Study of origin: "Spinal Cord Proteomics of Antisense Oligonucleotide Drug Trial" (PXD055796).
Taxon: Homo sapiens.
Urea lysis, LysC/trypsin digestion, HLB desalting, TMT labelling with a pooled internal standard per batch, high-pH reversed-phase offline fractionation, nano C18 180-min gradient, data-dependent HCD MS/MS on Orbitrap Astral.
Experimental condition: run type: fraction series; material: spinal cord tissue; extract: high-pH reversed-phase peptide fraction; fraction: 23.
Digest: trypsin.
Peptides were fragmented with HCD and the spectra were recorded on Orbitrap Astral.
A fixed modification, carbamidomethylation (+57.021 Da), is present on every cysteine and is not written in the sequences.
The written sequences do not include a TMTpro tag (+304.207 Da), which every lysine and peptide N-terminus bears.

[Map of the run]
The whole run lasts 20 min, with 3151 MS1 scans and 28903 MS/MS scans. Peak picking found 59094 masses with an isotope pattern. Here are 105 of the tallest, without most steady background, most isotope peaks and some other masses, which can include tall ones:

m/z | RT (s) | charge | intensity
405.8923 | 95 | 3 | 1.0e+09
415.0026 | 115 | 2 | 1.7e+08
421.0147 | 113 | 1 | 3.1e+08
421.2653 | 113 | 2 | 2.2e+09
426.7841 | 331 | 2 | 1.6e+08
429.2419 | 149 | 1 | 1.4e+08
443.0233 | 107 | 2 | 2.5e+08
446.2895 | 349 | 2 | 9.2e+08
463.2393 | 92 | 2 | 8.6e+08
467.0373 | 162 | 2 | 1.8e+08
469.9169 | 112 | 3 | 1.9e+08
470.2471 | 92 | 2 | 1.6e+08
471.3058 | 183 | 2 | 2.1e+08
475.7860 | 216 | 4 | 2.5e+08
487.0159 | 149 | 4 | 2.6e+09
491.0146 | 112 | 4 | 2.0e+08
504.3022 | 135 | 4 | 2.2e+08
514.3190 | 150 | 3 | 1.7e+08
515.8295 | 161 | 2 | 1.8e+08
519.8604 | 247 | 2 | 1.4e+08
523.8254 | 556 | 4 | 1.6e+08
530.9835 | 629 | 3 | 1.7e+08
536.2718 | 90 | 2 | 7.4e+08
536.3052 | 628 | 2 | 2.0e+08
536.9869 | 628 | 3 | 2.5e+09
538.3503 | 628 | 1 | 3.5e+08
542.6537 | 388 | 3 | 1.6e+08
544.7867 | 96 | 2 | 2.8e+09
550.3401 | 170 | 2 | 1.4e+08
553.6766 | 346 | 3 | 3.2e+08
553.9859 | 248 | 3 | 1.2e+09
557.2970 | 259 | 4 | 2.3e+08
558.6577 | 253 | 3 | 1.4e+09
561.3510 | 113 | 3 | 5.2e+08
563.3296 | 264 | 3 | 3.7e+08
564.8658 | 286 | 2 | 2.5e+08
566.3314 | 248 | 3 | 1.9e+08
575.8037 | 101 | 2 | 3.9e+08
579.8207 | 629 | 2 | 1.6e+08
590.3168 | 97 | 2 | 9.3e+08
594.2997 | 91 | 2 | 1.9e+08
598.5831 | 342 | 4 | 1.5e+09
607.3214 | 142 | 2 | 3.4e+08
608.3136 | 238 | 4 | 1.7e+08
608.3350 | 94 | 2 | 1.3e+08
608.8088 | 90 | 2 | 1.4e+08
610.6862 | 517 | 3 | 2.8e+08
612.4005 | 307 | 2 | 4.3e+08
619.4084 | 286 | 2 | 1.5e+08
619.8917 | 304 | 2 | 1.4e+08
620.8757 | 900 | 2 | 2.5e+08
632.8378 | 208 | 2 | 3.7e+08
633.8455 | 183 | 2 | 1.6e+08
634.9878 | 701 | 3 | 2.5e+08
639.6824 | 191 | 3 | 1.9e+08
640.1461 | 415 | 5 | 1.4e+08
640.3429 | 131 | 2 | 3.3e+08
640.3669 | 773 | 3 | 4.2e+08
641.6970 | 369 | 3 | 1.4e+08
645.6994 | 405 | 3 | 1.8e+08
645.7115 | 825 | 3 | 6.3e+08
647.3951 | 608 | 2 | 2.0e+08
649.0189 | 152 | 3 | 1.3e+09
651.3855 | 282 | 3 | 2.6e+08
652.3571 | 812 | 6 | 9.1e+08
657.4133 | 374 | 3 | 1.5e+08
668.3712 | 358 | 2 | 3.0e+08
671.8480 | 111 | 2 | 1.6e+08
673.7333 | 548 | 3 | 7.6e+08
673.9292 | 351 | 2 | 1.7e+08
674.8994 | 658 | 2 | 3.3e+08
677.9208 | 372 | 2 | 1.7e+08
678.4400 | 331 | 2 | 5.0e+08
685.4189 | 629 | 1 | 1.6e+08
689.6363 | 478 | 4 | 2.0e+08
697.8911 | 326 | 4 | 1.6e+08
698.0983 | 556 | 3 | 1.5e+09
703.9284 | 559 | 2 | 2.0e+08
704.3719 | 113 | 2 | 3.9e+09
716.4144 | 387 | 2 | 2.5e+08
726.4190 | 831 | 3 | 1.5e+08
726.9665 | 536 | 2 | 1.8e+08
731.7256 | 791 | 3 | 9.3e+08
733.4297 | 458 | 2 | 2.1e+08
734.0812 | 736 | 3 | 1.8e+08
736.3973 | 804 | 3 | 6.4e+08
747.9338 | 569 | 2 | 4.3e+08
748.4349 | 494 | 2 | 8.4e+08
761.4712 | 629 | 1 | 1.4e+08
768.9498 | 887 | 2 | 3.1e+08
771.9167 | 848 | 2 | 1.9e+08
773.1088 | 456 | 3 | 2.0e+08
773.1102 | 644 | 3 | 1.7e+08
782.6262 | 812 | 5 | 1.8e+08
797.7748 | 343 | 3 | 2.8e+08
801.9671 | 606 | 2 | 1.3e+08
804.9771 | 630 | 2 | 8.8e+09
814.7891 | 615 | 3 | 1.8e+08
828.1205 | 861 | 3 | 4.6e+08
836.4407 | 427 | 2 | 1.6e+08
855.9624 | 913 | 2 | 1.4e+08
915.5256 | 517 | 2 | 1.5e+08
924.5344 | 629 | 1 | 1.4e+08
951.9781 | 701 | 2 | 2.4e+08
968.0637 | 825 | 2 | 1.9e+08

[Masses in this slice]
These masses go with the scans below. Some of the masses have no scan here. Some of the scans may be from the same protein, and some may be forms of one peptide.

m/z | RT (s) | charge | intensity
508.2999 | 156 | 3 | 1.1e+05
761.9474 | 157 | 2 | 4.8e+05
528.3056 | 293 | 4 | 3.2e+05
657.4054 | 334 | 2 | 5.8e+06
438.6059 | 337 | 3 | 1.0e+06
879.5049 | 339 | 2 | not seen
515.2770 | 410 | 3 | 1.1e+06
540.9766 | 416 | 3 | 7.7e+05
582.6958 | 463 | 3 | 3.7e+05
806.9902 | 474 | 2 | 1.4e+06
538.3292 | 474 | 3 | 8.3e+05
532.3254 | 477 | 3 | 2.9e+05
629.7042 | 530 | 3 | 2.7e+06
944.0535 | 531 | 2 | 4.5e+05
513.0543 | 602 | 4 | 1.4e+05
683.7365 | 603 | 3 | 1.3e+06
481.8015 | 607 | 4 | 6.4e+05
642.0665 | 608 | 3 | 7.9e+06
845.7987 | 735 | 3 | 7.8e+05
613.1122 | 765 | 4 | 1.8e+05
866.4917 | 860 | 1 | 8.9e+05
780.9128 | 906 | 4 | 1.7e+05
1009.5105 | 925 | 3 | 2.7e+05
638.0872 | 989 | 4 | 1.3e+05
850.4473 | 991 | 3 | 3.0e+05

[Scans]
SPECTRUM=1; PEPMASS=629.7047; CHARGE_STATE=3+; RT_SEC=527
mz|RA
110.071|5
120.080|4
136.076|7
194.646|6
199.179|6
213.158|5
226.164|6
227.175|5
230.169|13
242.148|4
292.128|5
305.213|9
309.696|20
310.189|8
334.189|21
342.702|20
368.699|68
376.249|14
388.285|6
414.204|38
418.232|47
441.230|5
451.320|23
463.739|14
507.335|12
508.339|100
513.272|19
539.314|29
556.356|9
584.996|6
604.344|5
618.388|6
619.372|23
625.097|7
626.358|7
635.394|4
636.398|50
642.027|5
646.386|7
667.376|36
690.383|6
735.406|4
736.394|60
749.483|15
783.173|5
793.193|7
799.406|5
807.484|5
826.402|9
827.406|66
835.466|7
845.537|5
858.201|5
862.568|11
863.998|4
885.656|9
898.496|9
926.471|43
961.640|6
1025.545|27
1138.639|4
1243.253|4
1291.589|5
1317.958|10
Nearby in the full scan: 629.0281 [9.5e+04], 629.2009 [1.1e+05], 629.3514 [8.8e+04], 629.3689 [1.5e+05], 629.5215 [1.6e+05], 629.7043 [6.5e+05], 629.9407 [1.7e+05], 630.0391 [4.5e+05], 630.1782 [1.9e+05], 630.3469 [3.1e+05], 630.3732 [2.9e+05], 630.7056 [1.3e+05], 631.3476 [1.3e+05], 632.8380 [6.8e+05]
Putative peptide: AYQCVVLLQGK, almost certain, 99%
Source protein: Arginine--tRNA ligase, cytoplasmic (RARS1, P54136)
Fragment matches: Imm-Y at 136.076 | int LL-CO at 199.179 | int VL at 213.158 | y1++ at 226.164 | int LL at 227.175 | int LQ at 242.148 | int YQ at 292.128 | whole tag at 305.213 | y3-NH3++ at 310.189 | b1 at 376.249 | y1 at 451.320 | y2 at 508.339 | b2 at 539.314 | y3-H2O at 618.388 | y3-NH3 at 619.372 | y3 at 636.398 | b3 at 667.376 | y4 at 749.483 | a4 at 799.406 | b4 at 827.406 | y5-NH3 at 845.537 | y5 at 862.568 | b5 at 926.471 | y6 at 961.640 | b6 at 1025.545 | b7 at 1138.639

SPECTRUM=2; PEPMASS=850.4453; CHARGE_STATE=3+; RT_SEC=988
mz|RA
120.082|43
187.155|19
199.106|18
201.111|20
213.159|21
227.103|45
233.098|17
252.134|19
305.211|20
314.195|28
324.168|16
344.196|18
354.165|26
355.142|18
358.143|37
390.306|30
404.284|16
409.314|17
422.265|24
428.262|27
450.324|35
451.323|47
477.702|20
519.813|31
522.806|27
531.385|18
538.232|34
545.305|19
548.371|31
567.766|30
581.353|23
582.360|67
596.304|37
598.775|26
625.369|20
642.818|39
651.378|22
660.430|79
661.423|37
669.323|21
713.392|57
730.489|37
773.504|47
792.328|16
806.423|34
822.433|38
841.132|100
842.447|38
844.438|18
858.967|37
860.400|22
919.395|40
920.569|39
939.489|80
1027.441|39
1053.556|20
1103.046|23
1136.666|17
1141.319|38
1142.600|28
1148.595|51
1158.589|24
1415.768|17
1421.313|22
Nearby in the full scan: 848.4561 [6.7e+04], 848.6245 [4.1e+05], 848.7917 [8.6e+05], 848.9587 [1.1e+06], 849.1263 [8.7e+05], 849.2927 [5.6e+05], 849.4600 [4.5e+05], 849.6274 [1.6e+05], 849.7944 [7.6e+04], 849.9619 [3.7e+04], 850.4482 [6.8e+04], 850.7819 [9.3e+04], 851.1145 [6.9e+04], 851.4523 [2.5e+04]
Putative peptide: LLELFTDLSCNPEMMK, almost certain, 99%
Source protein: BRO1 domain-containing protein BROX (BROX, Q5VW32)
Fragment matches: Imm-F at 120.082 | int PEM at 358.143 | a1 at 390.306 | y1 at 451.323 | b2 at 531.385 | y2 at 582.360 | y7-NH3++ at 598.775 | b3 at 660.430 | y3 at 713.392 | b4 at 773.504 | y4 at 842.447 | parent-H2O+++ at 844.438 | b5 at 920.569 | y5 at 939.489 | y6 at 1053.556 | b7 at 1136.666

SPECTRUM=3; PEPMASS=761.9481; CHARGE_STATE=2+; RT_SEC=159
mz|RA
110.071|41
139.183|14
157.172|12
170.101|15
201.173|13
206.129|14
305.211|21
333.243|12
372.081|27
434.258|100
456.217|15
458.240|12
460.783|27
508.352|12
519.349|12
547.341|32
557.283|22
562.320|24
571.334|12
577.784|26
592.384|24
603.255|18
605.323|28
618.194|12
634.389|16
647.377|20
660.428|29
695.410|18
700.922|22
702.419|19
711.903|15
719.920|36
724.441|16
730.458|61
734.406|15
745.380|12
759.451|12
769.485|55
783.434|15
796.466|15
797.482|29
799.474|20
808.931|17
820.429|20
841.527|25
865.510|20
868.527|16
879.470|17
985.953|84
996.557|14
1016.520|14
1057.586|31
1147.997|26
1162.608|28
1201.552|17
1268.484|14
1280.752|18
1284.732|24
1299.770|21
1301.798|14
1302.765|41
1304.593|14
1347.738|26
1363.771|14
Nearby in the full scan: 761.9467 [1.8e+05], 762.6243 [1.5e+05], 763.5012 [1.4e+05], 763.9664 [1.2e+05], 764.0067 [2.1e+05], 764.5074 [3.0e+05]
Putative peptide: EILHAM(ox)GK, almost certain, 99%
Source protein: Amine oxidase [flavin-containing] B (MAOB, P27338)
Fragment matches: Imm-H at 110.071 | b1 at 434.258 | y2 at 508.352 | a2 at 519.349 | b2 at 547.341 | b3 at 660.428 | b4 at 797.482 | y5-CH4SO at 799.474 | b5 at 868.527

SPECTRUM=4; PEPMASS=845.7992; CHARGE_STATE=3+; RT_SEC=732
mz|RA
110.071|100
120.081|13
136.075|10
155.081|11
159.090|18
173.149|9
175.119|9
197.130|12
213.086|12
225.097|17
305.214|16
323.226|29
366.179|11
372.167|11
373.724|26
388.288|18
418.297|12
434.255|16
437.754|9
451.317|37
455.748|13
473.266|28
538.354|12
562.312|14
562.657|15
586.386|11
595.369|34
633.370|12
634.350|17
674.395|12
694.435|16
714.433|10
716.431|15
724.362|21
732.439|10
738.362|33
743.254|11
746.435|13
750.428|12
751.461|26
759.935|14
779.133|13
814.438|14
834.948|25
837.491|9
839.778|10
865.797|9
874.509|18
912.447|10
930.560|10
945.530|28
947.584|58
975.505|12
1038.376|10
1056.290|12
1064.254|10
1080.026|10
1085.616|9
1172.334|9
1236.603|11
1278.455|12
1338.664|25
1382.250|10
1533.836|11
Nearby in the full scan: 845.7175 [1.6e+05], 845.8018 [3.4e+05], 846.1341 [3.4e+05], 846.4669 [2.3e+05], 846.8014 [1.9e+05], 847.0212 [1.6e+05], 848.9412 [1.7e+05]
Putative peptide: EQLAQAMFDHIPVGVGSK, almost certain, 99%
Source protein: RNA-splicing ligase RtcB homolog (RTCB, Q9Y3I0)
Fragment matches: Imm-H at 110.071 | Imm-F at 120.081 | int PV at 197.130 | whole tag at 305.214 | int DHI at 366.179 | b1 at 434.255 | y1 at 451.317 | y2 at 538.354 | b2 at 562.312 | y3 at 595.369 | y4 at 694.435 | b10++ at 738.362 | b4 at 746.435 | y5 at 751.461 | y7-NH3 at 930.560 | b6 at 945.530 | y7 at 947.584 | b9 at 1338.664

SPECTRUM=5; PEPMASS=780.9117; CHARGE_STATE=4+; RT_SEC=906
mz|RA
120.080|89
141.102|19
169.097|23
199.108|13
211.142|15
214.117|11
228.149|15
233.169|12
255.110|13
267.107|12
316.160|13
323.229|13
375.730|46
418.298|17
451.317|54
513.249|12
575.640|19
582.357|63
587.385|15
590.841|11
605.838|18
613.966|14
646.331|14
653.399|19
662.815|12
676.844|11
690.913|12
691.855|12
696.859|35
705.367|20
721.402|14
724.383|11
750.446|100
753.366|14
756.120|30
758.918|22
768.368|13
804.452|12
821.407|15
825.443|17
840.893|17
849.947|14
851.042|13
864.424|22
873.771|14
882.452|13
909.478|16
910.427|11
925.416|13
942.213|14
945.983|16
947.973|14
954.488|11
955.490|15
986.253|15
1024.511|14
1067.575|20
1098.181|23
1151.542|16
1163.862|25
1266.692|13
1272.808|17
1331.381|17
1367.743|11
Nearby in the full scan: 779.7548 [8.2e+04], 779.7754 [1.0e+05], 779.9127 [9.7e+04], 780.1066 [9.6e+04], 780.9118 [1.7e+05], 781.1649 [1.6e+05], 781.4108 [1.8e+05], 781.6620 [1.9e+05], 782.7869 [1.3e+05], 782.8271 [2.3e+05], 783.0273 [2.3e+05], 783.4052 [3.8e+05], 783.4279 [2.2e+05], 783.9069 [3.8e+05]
Putative peptide: LMFEELRN(deam)ACRGGGVGGFLPAMK as its M+1 isotope, highly likely, 85%
Source protein: RNA-splicing ligase RtcB homolog (RTCB, Q9Y3I0)
Fragment matches: Imm-F at 120.080 | int GGV at 214.117 | y4++ at 375.730 | b1 at 418.298 | y1 at 451.317 | y2 at 582.357 | b13+++ at 613.966 | y3 at 653.399 | b9-NH3++ at 696.859 | b9++ at 705.367 | y4 at 750.446 | b4 at 825.443 | b5 at 954.488 | b5 M+1 at 955.490 | b6 at 1067.575

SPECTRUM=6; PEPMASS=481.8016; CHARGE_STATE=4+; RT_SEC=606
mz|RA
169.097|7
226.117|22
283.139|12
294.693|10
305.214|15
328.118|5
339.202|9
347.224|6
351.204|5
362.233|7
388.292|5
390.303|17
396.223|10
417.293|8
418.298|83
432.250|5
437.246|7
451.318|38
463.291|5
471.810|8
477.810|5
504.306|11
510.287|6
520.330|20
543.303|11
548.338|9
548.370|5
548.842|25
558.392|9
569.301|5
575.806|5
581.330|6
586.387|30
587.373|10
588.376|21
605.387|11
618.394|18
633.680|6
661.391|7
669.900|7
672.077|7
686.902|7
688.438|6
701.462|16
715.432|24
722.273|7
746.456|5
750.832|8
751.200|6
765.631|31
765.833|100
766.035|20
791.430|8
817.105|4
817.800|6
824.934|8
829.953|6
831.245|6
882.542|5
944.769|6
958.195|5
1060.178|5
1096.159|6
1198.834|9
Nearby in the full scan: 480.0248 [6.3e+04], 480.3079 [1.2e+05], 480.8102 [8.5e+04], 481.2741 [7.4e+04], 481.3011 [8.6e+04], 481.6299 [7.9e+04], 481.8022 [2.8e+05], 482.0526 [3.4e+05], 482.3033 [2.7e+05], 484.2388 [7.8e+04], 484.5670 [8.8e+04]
Putative peptide: LPAELGPQLLHK, almost certain, 99%
Source protein: COMM domain-containing protein 8 (COMMD8, Q9NX08)
Fragment matches: int PA at 169.097 | int PQ at 226.117 | int GPQ at 283.139 | y2++ at 294.693 | whole tag at 305.214 | int PQL at 339.202 | y6+++ at 347.224 | a1 at 390.303 | int LGPQ at 396.223 | b1 at 418.298 | y1 at 451.318 | y5-NH3++ at 463.291 | y5++ at 471.810 | y6++ at 520.330 | y7++ at 548.842 | a3 at 558.392 | b3 at 586.387 | y2 at 588.376 | y8++ at 605.387 | y9-NH3++ at 661.391 | y9++ at 669.900 | y3 at 701.462 | b4 at 715.432

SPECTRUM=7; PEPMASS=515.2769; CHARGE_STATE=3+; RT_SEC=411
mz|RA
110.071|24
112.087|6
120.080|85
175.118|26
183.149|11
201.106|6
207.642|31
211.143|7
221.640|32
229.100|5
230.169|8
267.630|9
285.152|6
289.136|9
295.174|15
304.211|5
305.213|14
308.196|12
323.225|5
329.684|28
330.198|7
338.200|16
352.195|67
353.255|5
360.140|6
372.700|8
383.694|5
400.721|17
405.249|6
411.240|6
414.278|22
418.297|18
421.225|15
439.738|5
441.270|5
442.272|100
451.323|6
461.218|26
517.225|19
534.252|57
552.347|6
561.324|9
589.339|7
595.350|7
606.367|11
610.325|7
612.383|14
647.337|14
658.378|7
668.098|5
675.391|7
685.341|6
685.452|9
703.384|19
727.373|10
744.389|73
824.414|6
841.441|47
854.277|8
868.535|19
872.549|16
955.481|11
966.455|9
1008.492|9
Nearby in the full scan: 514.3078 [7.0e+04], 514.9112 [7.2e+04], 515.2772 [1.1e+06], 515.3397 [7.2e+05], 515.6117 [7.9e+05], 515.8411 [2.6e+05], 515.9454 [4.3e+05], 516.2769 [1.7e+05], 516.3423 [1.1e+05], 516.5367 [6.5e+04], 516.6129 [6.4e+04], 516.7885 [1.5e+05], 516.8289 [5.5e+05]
Putative peptide: HFNPPLPMMR, almost certain, 99%
Source protein: Amine oxidase [flavin-containing] B (MAOB, P27338)
Fragment matches: Imm-H at 110.071 | Imm-R-NH3 at 112.087 | Imm-F at 120.080 | y1 at 175.118 | int PL-CO at 183.149 | int PM-CO at 201.106 | int PL at 211.143 | b1++ at 221.640 | int PM at 229.100 | y4++ at 267.630 | y2-NH3 at 289.136 | b2++ at 295.174 | whole tag at 305.213 | int PPL at 308.196 | b3++ at 352.195 | int PMM at 360.140 | y6++ at 372.700 | b4++ at 400.721 | int PPLP at 405.249 | a1 at 414.278 | y7++ at 421.225 | b1 at 442.272 | y4-NH3 at 517.225 | y4 at 534.252 | b2 at 589.339 | y5 at 647.337 | a3 at 675.391 | b3 at 703.384 | y6 at 744.389 | y7-NH3 at 824.414 | y7 at 841.441 | y8 at 955.481

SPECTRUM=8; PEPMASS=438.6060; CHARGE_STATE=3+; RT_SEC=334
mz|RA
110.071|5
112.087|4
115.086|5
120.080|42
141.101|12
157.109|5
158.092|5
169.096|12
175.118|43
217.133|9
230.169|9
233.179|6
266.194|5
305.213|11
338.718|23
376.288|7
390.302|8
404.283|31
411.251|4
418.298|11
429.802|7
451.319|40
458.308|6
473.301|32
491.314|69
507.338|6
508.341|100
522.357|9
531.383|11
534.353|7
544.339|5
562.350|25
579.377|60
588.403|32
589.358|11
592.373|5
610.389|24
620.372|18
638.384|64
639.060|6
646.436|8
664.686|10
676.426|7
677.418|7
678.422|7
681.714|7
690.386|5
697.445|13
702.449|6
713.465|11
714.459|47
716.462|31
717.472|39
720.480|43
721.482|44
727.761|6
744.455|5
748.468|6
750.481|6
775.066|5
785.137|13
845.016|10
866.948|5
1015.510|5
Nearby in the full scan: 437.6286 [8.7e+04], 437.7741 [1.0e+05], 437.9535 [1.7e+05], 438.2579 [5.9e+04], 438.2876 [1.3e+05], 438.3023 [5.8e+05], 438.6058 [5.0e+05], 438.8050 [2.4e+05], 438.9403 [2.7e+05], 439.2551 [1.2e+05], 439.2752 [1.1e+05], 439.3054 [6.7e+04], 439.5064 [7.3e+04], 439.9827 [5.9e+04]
Putative peptide: VSFPAGK, almost certain, 99%
Source protein: Putative phospholipase B-like 2 (PLBD2, Q8NHP8)
Fragment matches: Imm-F at 120.080 | int PA-CO at 141.101 | int PA at 169.096 | whole tag at 305.213 | y4++ at 338.718 | a1 at 376.288 | b1 at 404.283 | y1 at 451.319 | b2-H2O at 473.301 | b2 at 491.314 | y2 at 508.341 | y3-NH3 at 562.350 | y3 at 579.377 | a3 at 610.389 | b3-H2O at 620.372 | b3 at 638.384 | y4 at 676.426

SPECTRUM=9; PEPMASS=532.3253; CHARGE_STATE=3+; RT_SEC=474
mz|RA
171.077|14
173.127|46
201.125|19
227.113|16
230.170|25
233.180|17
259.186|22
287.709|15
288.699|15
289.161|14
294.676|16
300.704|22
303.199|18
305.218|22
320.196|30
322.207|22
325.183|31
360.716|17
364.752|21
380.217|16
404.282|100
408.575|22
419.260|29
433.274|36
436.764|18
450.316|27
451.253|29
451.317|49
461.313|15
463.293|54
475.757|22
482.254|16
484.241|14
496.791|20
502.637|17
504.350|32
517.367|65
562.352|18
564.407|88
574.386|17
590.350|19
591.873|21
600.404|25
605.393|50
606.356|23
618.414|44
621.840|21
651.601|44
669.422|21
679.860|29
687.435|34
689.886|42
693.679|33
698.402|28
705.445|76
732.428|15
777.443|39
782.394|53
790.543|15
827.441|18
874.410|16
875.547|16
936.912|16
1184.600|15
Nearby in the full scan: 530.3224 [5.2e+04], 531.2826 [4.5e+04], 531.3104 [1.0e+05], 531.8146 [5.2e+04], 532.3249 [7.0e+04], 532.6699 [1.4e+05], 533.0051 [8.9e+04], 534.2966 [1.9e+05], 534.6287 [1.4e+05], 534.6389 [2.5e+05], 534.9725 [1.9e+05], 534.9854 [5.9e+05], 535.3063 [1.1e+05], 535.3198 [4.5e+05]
Putative peptide: VLTSLGDAT(-h2o)K, highly likely, 85%
Source protein: Hemoglobin subunit gamma-1 (HBG1, P69891) (or a close relative)
Fragment matches: y3++ at 303.199 | y4++ at 360.716 | y5-H2O++ at 380.217 | b1 at 404.282 | y6-H2O++ at 436.764 | y1 at 451.317 | b2 at 517.367 | b3-H2O at 600.404 | y3 at 605.393 | b3 at 618.414 | b4-H2O at 687.435 | b4 at 705.445 | y5 at 777.443 | b6 at 875.547

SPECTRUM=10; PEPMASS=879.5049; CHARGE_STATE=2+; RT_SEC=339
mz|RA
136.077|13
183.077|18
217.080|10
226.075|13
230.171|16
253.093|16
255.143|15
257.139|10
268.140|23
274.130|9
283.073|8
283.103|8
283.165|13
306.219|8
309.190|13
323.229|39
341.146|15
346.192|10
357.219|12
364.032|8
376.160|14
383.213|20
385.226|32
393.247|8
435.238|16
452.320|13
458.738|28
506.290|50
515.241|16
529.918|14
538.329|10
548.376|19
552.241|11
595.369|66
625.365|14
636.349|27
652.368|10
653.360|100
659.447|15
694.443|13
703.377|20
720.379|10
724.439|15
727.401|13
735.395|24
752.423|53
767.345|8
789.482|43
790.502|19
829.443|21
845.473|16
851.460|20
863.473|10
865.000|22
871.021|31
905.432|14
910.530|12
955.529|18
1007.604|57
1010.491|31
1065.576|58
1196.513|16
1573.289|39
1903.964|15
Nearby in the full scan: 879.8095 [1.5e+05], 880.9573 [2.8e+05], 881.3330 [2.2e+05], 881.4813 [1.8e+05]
Putative peptide: SNFVPTNVGSK, almost certain, 98%
Source protein: Calcitonin gene-related peptide 2 (CALCB, P10092)
Fragment matches: b2 at 506.290 | y3 at 595.369 | a3 at 625.365 | b3 at 653.360 | y4 at 694.443 | b4-NH3 at 735.395 | b4 at 752.423

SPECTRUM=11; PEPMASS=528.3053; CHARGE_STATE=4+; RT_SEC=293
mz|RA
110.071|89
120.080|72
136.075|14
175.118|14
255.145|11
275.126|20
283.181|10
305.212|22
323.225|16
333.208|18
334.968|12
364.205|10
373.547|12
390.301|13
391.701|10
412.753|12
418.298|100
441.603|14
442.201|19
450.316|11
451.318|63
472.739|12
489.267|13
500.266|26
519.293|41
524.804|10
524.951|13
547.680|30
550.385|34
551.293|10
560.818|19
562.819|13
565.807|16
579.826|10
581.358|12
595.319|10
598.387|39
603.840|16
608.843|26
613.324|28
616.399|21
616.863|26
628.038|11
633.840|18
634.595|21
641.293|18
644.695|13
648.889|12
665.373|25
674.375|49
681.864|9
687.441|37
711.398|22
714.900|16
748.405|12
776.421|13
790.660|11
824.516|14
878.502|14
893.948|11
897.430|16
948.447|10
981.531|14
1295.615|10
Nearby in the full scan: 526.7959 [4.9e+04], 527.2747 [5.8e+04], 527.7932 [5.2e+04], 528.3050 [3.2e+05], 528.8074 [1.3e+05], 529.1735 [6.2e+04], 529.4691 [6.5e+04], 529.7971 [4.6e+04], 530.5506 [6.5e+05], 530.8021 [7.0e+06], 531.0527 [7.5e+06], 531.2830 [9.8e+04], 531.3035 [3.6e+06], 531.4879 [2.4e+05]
Putative peptide: LPTFDLASHHHVK, almost certain, 99%
Source protein: Mitogen-activated protein kinase kinase kinase 5 (MAP3K5, Q99683)
Fragment matches: Imm-H at 110.071 | Imm-F at 120.080 | int HH at 275.126 | whole tag at 305.212 | a1 at 390.301 | y4++ at 412.753 | b1 at 418.298 | y1 at 451.318 | y6++ at 524.804 | y2 at 550.385 | b3-H2O at 598.387 | b3 at 616.399 | y8++ at 616.863 | y9-H2O++ at 665.373 | y9++ at 674.375 | y3 at 687.441 | y4 at 824.516 | b5 at 878.502

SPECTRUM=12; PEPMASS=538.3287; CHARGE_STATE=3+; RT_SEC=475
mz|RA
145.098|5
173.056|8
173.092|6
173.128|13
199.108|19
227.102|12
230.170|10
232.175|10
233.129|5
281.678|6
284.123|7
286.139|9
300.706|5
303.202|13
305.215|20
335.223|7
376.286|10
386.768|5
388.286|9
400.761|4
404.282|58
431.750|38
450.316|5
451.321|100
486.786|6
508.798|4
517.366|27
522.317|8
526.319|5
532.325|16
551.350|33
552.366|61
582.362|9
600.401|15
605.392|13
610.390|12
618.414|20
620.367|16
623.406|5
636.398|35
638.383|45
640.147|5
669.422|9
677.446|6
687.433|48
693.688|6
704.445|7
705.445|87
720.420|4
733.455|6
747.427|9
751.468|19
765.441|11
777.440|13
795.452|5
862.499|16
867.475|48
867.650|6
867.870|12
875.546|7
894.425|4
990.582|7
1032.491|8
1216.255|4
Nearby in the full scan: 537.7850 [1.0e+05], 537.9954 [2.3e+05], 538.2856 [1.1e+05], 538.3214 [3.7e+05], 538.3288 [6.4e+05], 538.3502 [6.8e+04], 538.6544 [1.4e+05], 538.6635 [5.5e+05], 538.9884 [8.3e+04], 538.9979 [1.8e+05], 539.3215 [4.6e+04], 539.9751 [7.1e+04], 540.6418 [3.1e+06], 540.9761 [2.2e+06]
Against scan 9, this peptide measures about 18.01 Da heavier. Recurring here: scan 9's b1, b2, b3, b4, b6 and y1. Shifted by that mass: that scan's y3 to 623.406, y5 to 795.452.
Putative peptide: VLTSLGDATK, almost certain, 99%
Source protein: Hemoglobin subunit gamma-1 (HBG1, P69891) (or a close relative)
Fragment matches: int AT-CO at 145.098 | int GD at 173.056 | int AT at 173.092 | int LGD at 286.139 | y3-H2O++ at 303.202 | whole tag at 305.215 | a1 at 376.286 | b1 at 404.282 | y1 at 451.321 | b2 at 517.366 | parent-H2O+++ at 532.325 | y2 at 552.366 | b3-H2O at 600.401 | y3-H2O at 605.392 | b3 at 618.414 | y3 at 623.406 | a4 at 677.446 | b4-H2O at 687.433 | b4 at 705.445 | y4-H2O at 720.420 | y5-H2O at 777.440 | y5 at 795.452 | b6 at 875.546 | b7 at 990.582

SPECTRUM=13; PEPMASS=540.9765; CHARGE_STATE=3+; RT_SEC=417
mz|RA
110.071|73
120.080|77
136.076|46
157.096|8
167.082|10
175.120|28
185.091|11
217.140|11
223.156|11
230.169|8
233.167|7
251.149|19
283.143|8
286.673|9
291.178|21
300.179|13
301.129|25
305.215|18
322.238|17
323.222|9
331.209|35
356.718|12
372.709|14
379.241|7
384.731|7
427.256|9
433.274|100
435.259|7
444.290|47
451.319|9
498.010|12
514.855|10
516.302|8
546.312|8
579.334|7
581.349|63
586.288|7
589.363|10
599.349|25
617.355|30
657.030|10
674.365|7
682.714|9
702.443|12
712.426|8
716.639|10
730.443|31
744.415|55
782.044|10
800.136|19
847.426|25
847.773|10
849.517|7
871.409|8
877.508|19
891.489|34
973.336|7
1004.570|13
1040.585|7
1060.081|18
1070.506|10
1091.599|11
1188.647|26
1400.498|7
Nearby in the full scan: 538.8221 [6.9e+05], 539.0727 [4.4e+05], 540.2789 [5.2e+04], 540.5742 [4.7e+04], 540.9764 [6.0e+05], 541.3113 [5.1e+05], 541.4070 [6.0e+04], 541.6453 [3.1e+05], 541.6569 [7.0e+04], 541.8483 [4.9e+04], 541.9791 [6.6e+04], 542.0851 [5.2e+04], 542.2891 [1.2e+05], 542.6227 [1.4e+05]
Putative peptide: QPSLFYHLGVR, almost certain, 99%
Source protein: Mitogen-activated protein kinase kinase kinase 5 (MAP3K5, Q99683) (or a close relative)
Fragment matches: Imm-H at 110.071 | Imm-F at 120.080 | Imm-Y at 136.076 | int GV at 157.096 | int PS-H2O at 167.082 | y1 at 175.120 | int PS at 185.091 | int HL-CO at 223.156 | int HL at 251.149 | y5++ at 291.178 | int YH at 301.129 | whole tag at 305.215 | y3 at 331.209 | y6++ at 372.709 | b1 at 433.274 | y4 at 444.290 | y9++ at 546.312 | y5 at 581.349 | a3 at 589.363 | b3-H2O at 599.349 | b3 at 617.355 | b9++ at 674.365 | a4 at 702.443 | b4-H2O at 712.426 | b4 at 730.443 | y6 at 744.415 | a5 at 849.517 | b5 at 877.508 | y7 at 891.489 | y8 at 1004.570 | b6 at 1040.585 | y9 at 1091.599 | y10 at 1188.647

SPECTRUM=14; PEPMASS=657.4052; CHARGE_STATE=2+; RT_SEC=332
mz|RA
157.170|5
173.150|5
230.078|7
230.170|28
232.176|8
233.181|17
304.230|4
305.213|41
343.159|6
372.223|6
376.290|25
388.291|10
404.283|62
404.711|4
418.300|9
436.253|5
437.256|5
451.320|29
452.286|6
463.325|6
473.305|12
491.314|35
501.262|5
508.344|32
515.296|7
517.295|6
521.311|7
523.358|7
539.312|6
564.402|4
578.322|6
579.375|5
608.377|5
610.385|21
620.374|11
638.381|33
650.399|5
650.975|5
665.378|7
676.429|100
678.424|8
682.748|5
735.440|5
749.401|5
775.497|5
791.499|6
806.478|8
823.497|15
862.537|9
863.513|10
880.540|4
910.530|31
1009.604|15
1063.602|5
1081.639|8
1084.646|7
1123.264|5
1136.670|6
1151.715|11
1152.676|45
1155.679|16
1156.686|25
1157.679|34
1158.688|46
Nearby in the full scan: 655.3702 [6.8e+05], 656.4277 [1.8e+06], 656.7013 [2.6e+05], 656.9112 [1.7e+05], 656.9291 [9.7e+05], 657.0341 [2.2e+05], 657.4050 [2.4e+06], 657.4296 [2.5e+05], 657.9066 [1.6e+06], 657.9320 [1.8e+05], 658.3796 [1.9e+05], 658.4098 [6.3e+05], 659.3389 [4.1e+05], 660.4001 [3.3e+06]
The same neutral mass as scan 8, in a different charge state and at about the same time. The peaks in common include that scan's b1, b2, b3, y1, y2, y3 and y4.
Putative peptide: VSFPAGK, almost certain, 99%
Source protein: Putative phospholipase B-like 2 (PLBD2, Q8NHP8)
Fragment matches: whole tag at 305.213 | a1 at 376.290 | b1 at 404.283 | y1 at 451.320 | a2 at 463.325 | b2-H2O at 473.305 | b2 at 491.314 | y2 at 508.344 | y3 at 579.375 | a3 at 610.385 | b3-H2O at 620.374 | b3 at 638.381 | y4 at 676.429 | b4 at 735.440 | b5 at 806.478 | y5 at 823.497 | y6 at 910.530

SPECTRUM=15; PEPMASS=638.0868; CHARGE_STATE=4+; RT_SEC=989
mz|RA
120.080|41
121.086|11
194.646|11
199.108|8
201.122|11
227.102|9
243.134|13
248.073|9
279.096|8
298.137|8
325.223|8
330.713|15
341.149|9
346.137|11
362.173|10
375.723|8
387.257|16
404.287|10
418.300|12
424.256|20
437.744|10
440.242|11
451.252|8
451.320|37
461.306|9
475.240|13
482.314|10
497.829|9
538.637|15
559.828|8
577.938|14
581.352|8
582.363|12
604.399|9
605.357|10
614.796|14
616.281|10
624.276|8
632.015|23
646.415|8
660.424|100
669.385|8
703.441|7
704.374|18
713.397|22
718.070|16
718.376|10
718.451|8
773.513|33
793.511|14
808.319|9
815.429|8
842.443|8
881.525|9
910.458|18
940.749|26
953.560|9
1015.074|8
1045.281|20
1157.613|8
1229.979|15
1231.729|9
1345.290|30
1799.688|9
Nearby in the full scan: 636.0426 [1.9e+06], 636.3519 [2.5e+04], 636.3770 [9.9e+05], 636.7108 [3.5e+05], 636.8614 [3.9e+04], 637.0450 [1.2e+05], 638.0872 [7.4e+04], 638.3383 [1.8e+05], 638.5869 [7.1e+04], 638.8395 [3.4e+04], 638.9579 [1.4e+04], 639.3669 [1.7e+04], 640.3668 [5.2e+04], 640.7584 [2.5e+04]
The same neutral mass as scan 2, at another charge and at about the same time. The peaks in common include scan 2's b3, b4, y1, y2, y3 and y4.
Putative peptide: LLELFTDLSCNPEMMK, highly likely, 90%
Source protein: BRO1 domain-containing protein BROX (BROX, Q5VW32)
Fragment matches: Imm-F at 120.080 | b1 at 418.300 | y1 at 451.320 | y2 at 582.363 | b3 at 660.424 | y3 at 713.397 | b4 at 773.513 | y4 at 842.443 | b8-H2O at 1231.729

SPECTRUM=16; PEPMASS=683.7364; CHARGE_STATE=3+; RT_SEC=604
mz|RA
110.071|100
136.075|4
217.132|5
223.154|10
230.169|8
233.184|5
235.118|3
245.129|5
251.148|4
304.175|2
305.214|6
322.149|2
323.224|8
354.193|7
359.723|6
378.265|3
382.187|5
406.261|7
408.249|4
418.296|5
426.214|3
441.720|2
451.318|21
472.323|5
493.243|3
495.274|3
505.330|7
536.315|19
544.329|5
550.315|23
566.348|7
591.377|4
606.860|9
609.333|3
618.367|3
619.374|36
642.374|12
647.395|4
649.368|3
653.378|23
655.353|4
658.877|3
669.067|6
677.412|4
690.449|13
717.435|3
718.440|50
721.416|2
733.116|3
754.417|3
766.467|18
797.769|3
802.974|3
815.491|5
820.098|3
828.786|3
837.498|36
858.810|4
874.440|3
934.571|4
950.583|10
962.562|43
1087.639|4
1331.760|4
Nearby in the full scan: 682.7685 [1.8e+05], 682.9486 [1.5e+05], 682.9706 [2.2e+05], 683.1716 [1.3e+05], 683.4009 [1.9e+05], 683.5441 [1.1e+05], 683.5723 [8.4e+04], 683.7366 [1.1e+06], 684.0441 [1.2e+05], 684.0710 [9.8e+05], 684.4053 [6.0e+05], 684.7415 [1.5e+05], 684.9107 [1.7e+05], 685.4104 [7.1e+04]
Putative peptide: TVNVPFHLALSDK, almost certain, 99%
Source protein: Rab3 GTPase-activating protein non-catalytic subunit (RAB3GAP2, Q9H2M9)
Fragment matches: Imm-H at 110.071 | int PF-CO at 217.132 | int HL-CO at 223.154 | int PF at 245.129 | int HL at 251.148 | whole tag at 305.214 | a1 at 378.265 | int PFH at 382.187 | b1 at 406.261 | y1 at 451.318 | int PFHL at 495.274 | b2 at 505.330 | y7++ at 544.329 | b7++ at 550.315 | y2 at 566.348 | a3 at 591.377 | b8++ at 606.860 | b3 at 619.374 | b9++ at 642.374 | y3 at 653.378 | a4 at 690.449 | b4 at 718.440 | y4 at 766.467 | b5 at 815.491 | y5 at 837.498 | a6 at 934.571 | y6 at 950.583 | b6 at 962.562 | y7 at 1087.639 | y9 at 1331.760

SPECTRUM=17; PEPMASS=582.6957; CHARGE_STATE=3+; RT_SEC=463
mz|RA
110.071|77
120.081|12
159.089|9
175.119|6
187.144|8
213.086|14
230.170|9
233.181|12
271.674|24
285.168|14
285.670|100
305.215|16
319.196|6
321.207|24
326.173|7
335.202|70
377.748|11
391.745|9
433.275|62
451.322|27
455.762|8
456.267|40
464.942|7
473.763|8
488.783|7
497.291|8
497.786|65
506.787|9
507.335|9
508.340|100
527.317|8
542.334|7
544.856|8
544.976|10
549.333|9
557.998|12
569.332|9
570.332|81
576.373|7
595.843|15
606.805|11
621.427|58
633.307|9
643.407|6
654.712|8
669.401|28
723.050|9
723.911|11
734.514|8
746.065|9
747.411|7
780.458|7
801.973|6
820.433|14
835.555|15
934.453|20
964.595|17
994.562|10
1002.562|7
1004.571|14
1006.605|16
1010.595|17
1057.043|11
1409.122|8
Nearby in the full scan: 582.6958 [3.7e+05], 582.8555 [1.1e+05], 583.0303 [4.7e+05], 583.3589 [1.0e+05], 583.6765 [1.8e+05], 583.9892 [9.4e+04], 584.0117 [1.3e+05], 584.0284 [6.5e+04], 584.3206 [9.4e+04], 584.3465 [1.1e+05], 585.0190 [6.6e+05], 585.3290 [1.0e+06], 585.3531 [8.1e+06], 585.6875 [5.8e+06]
Putative peptide: QHVIETLIGK, almost certain, 99%
Source protein: T-complex protein 1 subunit epsilon (CCT5, P48643)
Fragment matches: Imm-H at 110.071 | b2++ at 285.670 | whole tag at 305.215 | b3++ at 335.202 | b4++ at 391.745 | b1 at 433.275 | y1 at 451.322 | b5++ at 456.267 | b6-H2O++ at 497.786 | b6++ at 506.787 | y2 at 508.340 | a2 at 542.334 | b2 at 570.332 | y3 at 621.427 | b3 at 669.401 | y4 at 734.514 | y5 at 835.555 | y6 at 964.595 | b6-H2O at 994.562

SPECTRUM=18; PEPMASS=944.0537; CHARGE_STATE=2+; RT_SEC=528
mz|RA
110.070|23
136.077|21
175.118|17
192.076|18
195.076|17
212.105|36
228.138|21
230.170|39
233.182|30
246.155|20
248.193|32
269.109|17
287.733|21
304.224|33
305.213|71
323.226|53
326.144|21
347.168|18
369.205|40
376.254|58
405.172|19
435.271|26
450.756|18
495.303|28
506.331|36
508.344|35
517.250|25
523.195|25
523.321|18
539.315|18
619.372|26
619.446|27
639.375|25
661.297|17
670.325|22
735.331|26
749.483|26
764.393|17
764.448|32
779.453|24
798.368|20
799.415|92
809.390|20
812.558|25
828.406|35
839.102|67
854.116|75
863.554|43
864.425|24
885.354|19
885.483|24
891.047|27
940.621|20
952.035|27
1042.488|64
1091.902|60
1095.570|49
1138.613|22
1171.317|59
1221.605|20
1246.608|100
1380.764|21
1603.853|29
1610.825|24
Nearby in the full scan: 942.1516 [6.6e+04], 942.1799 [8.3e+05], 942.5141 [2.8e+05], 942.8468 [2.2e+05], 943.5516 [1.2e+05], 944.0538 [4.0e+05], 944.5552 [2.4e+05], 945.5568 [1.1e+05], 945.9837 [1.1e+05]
The same neutral mass as scan 1, in a different charge state and at about the same time. Recurring here: scan 1's b1, b2, y2 and y4.
Putative peptide: AYQCVVLLQGK, highly likely, 90%
Source protein: Arginine--tRNA ligase, cytoplasmic (RARS1, P54136)
Fragment matches: Imm-Y at 136.077 | whole tag at 305.213 | b1 at 376.254 | y2 at 508.344 | b2 at 539.315 | y3-NH3 at 619.372 | a3 at 639.375 | y4 at 749.483 | b4-H2O at 809.390 | b7 at 1138.613

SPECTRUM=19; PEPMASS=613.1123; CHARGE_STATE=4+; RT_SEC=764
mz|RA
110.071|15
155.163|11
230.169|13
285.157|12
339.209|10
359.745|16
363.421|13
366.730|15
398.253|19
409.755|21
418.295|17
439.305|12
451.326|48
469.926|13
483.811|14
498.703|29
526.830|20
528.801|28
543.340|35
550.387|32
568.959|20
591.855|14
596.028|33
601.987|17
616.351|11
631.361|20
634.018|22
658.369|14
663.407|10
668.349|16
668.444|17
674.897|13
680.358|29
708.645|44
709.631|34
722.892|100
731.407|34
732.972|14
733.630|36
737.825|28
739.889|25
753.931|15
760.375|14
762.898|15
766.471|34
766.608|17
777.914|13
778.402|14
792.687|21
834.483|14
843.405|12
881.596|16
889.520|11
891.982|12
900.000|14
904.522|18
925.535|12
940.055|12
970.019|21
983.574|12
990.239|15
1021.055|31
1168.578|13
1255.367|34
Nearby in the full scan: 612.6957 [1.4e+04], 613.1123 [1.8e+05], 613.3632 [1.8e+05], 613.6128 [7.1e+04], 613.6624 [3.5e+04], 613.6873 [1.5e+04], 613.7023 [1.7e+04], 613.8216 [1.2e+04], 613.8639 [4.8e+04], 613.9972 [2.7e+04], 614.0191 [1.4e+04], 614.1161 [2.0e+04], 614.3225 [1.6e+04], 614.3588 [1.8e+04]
Putative peptide: LLHQLGFSDEQILTVK, almost certain, 99%
Source protein: Ubiquitin carboxyl-terminal hydrolase 24 (USP24, Q9UPU5)
Fragment matches: Imm-H at 110.071 | b1 at 418.295 | y5++ at 439.305 | y1 at 451.326 | b6++ at 483.811 | y2 at 550.387 | b8-H2O++ at 591.855 | b9++ at 658.369 | b3 at 668.444 | b10++ at 722.892 | b11-H2O++ at 777.914 | b11-NH3++ at 778.402 | b13++ at 900.000

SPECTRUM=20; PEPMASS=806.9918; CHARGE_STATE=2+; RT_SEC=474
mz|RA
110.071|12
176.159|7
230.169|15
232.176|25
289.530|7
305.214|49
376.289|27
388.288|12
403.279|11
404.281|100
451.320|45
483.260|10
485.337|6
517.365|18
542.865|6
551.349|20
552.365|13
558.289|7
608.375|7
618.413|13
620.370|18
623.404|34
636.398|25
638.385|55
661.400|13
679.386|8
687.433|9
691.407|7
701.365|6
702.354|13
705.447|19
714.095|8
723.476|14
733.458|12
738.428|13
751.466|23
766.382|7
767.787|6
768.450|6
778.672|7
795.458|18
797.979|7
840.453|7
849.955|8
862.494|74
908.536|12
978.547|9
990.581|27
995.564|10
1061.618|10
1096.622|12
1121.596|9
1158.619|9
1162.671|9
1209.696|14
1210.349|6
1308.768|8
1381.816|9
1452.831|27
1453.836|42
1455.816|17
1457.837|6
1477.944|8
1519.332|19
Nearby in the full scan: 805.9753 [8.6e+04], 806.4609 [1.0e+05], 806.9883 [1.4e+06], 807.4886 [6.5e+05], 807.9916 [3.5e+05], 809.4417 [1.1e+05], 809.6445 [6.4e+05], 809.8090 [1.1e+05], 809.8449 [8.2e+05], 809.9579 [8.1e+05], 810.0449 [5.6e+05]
The same neutral mass as scan 12, in a different charge state and at about the same time. Shared peaks include scan 12's b2, b3, b4, b7, y1, y2, y3 and y5.
Putative peptide: VLTSLGDATK, almost certain, 99%
Source protein: Hemoglobin subunit gamma-1 (HBG1, P69891) (or a close relative)
Fragment matches: whole tag at 305.214 | a1 at 376.289 | b1 at 404.281 | y1 at 451.320 | b2 at 517.365 | y2 at 552.365 | b3 at 618.413 | y3 at 623.404 | b4-H2O at 687.433 | b4 at 705.447 | y4 at 738.428 | y5 at 795.458 | parent-H2O++ at 797.979 | y6 at 908.536 | y7-NH3 at 978.547 | b7 at 990.581 | y7 at 995.564 | b8 at 1061.618 | y8 at 1096.622 | b9 at 1162.671 | y9 at 1209.696

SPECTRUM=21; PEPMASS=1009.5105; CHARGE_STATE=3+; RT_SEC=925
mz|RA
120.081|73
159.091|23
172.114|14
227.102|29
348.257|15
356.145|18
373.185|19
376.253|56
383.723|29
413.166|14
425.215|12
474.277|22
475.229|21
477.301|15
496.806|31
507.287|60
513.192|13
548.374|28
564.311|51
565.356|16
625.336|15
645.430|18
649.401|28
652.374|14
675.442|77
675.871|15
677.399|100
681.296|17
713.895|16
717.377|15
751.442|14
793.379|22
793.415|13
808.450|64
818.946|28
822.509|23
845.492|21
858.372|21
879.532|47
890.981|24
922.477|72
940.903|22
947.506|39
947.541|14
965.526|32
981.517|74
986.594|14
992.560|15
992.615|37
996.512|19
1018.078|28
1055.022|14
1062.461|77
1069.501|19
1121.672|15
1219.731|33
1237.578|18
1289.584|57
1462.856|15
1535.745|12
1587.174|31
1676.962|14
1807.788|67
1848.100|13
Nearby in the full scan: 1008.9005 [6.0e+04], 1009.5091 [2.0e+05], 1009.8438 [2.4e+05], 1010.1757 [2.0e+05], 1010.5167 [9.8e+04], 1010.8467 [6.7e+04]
Putative peptide: SLGLFGLQVPEEYGGLGFSNTMYSR, highly likely, 90%
Source protein: Complex I assembly factor ACAD9, mitochondrial (ACAD9, Q9H845)
Fragment matches: Imm-F at 120.081 | int PEE at 356.145 | y3 at 425.215 | b4 at 675.442 | b5 at 822.509 | y7 at 858.372 | b6 at 879.532 | b7 at 992.615 | y9 at 1062.461 | b9 at 1219.731 | y12 at 1289.584 | y16 at 1807.788

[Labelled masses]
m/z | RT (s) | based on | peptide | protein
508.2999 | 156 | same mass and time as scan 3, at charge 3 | EILHAM(ox)GK | MAOB
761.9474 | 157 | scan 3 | EILHAM(ox)GK | MAOB
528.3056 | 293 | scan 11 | LPTFDLASHHHVK | MAP3K5
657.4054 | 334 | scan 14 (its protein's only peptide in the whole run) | VSFPAGK | PLBD2 (rests on one peptide)
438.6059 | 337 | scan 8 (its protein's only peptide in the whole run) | VSFPAGK | PLBD2 (rests on one peptide)
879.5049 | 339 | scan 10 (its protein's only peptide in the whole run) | SNFVPTNVGSK | CALCB (rests on one peptide)
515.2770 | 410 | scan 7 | HFNPPLPMMR | MAOB
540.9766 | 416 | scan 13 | QPSLFYHLGVR | MAP3K5 (or a close relative)
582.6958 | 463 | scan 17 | QHVIETLIGK | CCT5
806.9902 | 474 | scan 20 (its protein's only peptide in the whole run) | VLTSLGDATK | HBG1 (or a close relative) (rests on one peptide)
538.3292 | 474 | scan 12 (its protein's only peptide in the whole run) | VLTSLGDATK | HBG1 (or a close relative) (rests on one peptide)
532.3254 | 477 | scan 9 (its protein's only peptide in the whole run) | VLTSLGDAT(-h2o)K | HBG1 (or a close relative) (rests on one peptide)
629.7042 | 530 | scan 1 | AYQCVVLLQGK | RARS1
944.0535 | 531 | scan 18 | AYQCVVLLQGK | RARS1
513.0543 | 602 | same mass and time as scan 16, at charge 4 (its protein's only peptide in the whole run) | TVNVPFHLALSDK | RAB3GAP2 (rests on one peptide)
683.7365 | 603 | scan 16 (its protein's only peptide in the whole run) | TVNVPFHLALSDK | RAB3GAP2 (rests on one peptide)
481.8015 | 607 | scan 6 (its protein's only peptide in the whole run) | LPAELGPQLLHK | COMMD8 (rests on one peptide)
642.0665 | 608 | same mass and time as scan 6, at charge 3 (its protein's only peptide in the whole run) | LPAELGPQLLHK | COMMD8 (rests on one peptide)
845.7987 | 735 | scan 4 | EQLAQAMFDHIPVGVGSK | RTCB
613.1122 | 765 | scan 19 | LLHQLGFSDEQILTVK | USP24
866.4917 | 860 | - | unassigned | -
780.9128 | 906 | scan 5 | LMFEELRN(deam)ACRGGGVGGFLPAMK as its M+1 isotope | RTCB
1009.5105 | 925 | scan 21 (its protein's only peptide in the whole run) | SLGLFGLQVPEEYGGLGFSNTMYSR | ACAD9 (rests on one peptide)
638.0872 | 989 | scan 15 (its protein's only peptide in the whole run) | LLELFTDLSCNPEMMK | BROX (rests on one peptide)
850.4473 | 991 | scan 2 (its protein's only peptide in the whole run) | LLELFTDLSCNPEMMK | BROX (rests on one peptide)

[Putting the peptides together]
- Scans 3 and 7: 2 peptides of Amine oxidase [flavin-containing] B (MAOB, P27338). These scans cover residues 273-282 and 449-456 of its 520 residues.
- Scans 4 and 5: 2 peptides of RNA-splicing ligase RtcB homolog (RTCB, Q9Y3I0). These scans cover residues 45-67 and 141-158 of its 505 residues.
- Scans 11 and 13: 2 peptides of Mitogen-activated protein kinase kinase kinase 5 (MAP3K5, Q99683). These scans cover residues 162-172 and 340-352 of its 1374 residues. 1 of the peptides could also come from a close relative.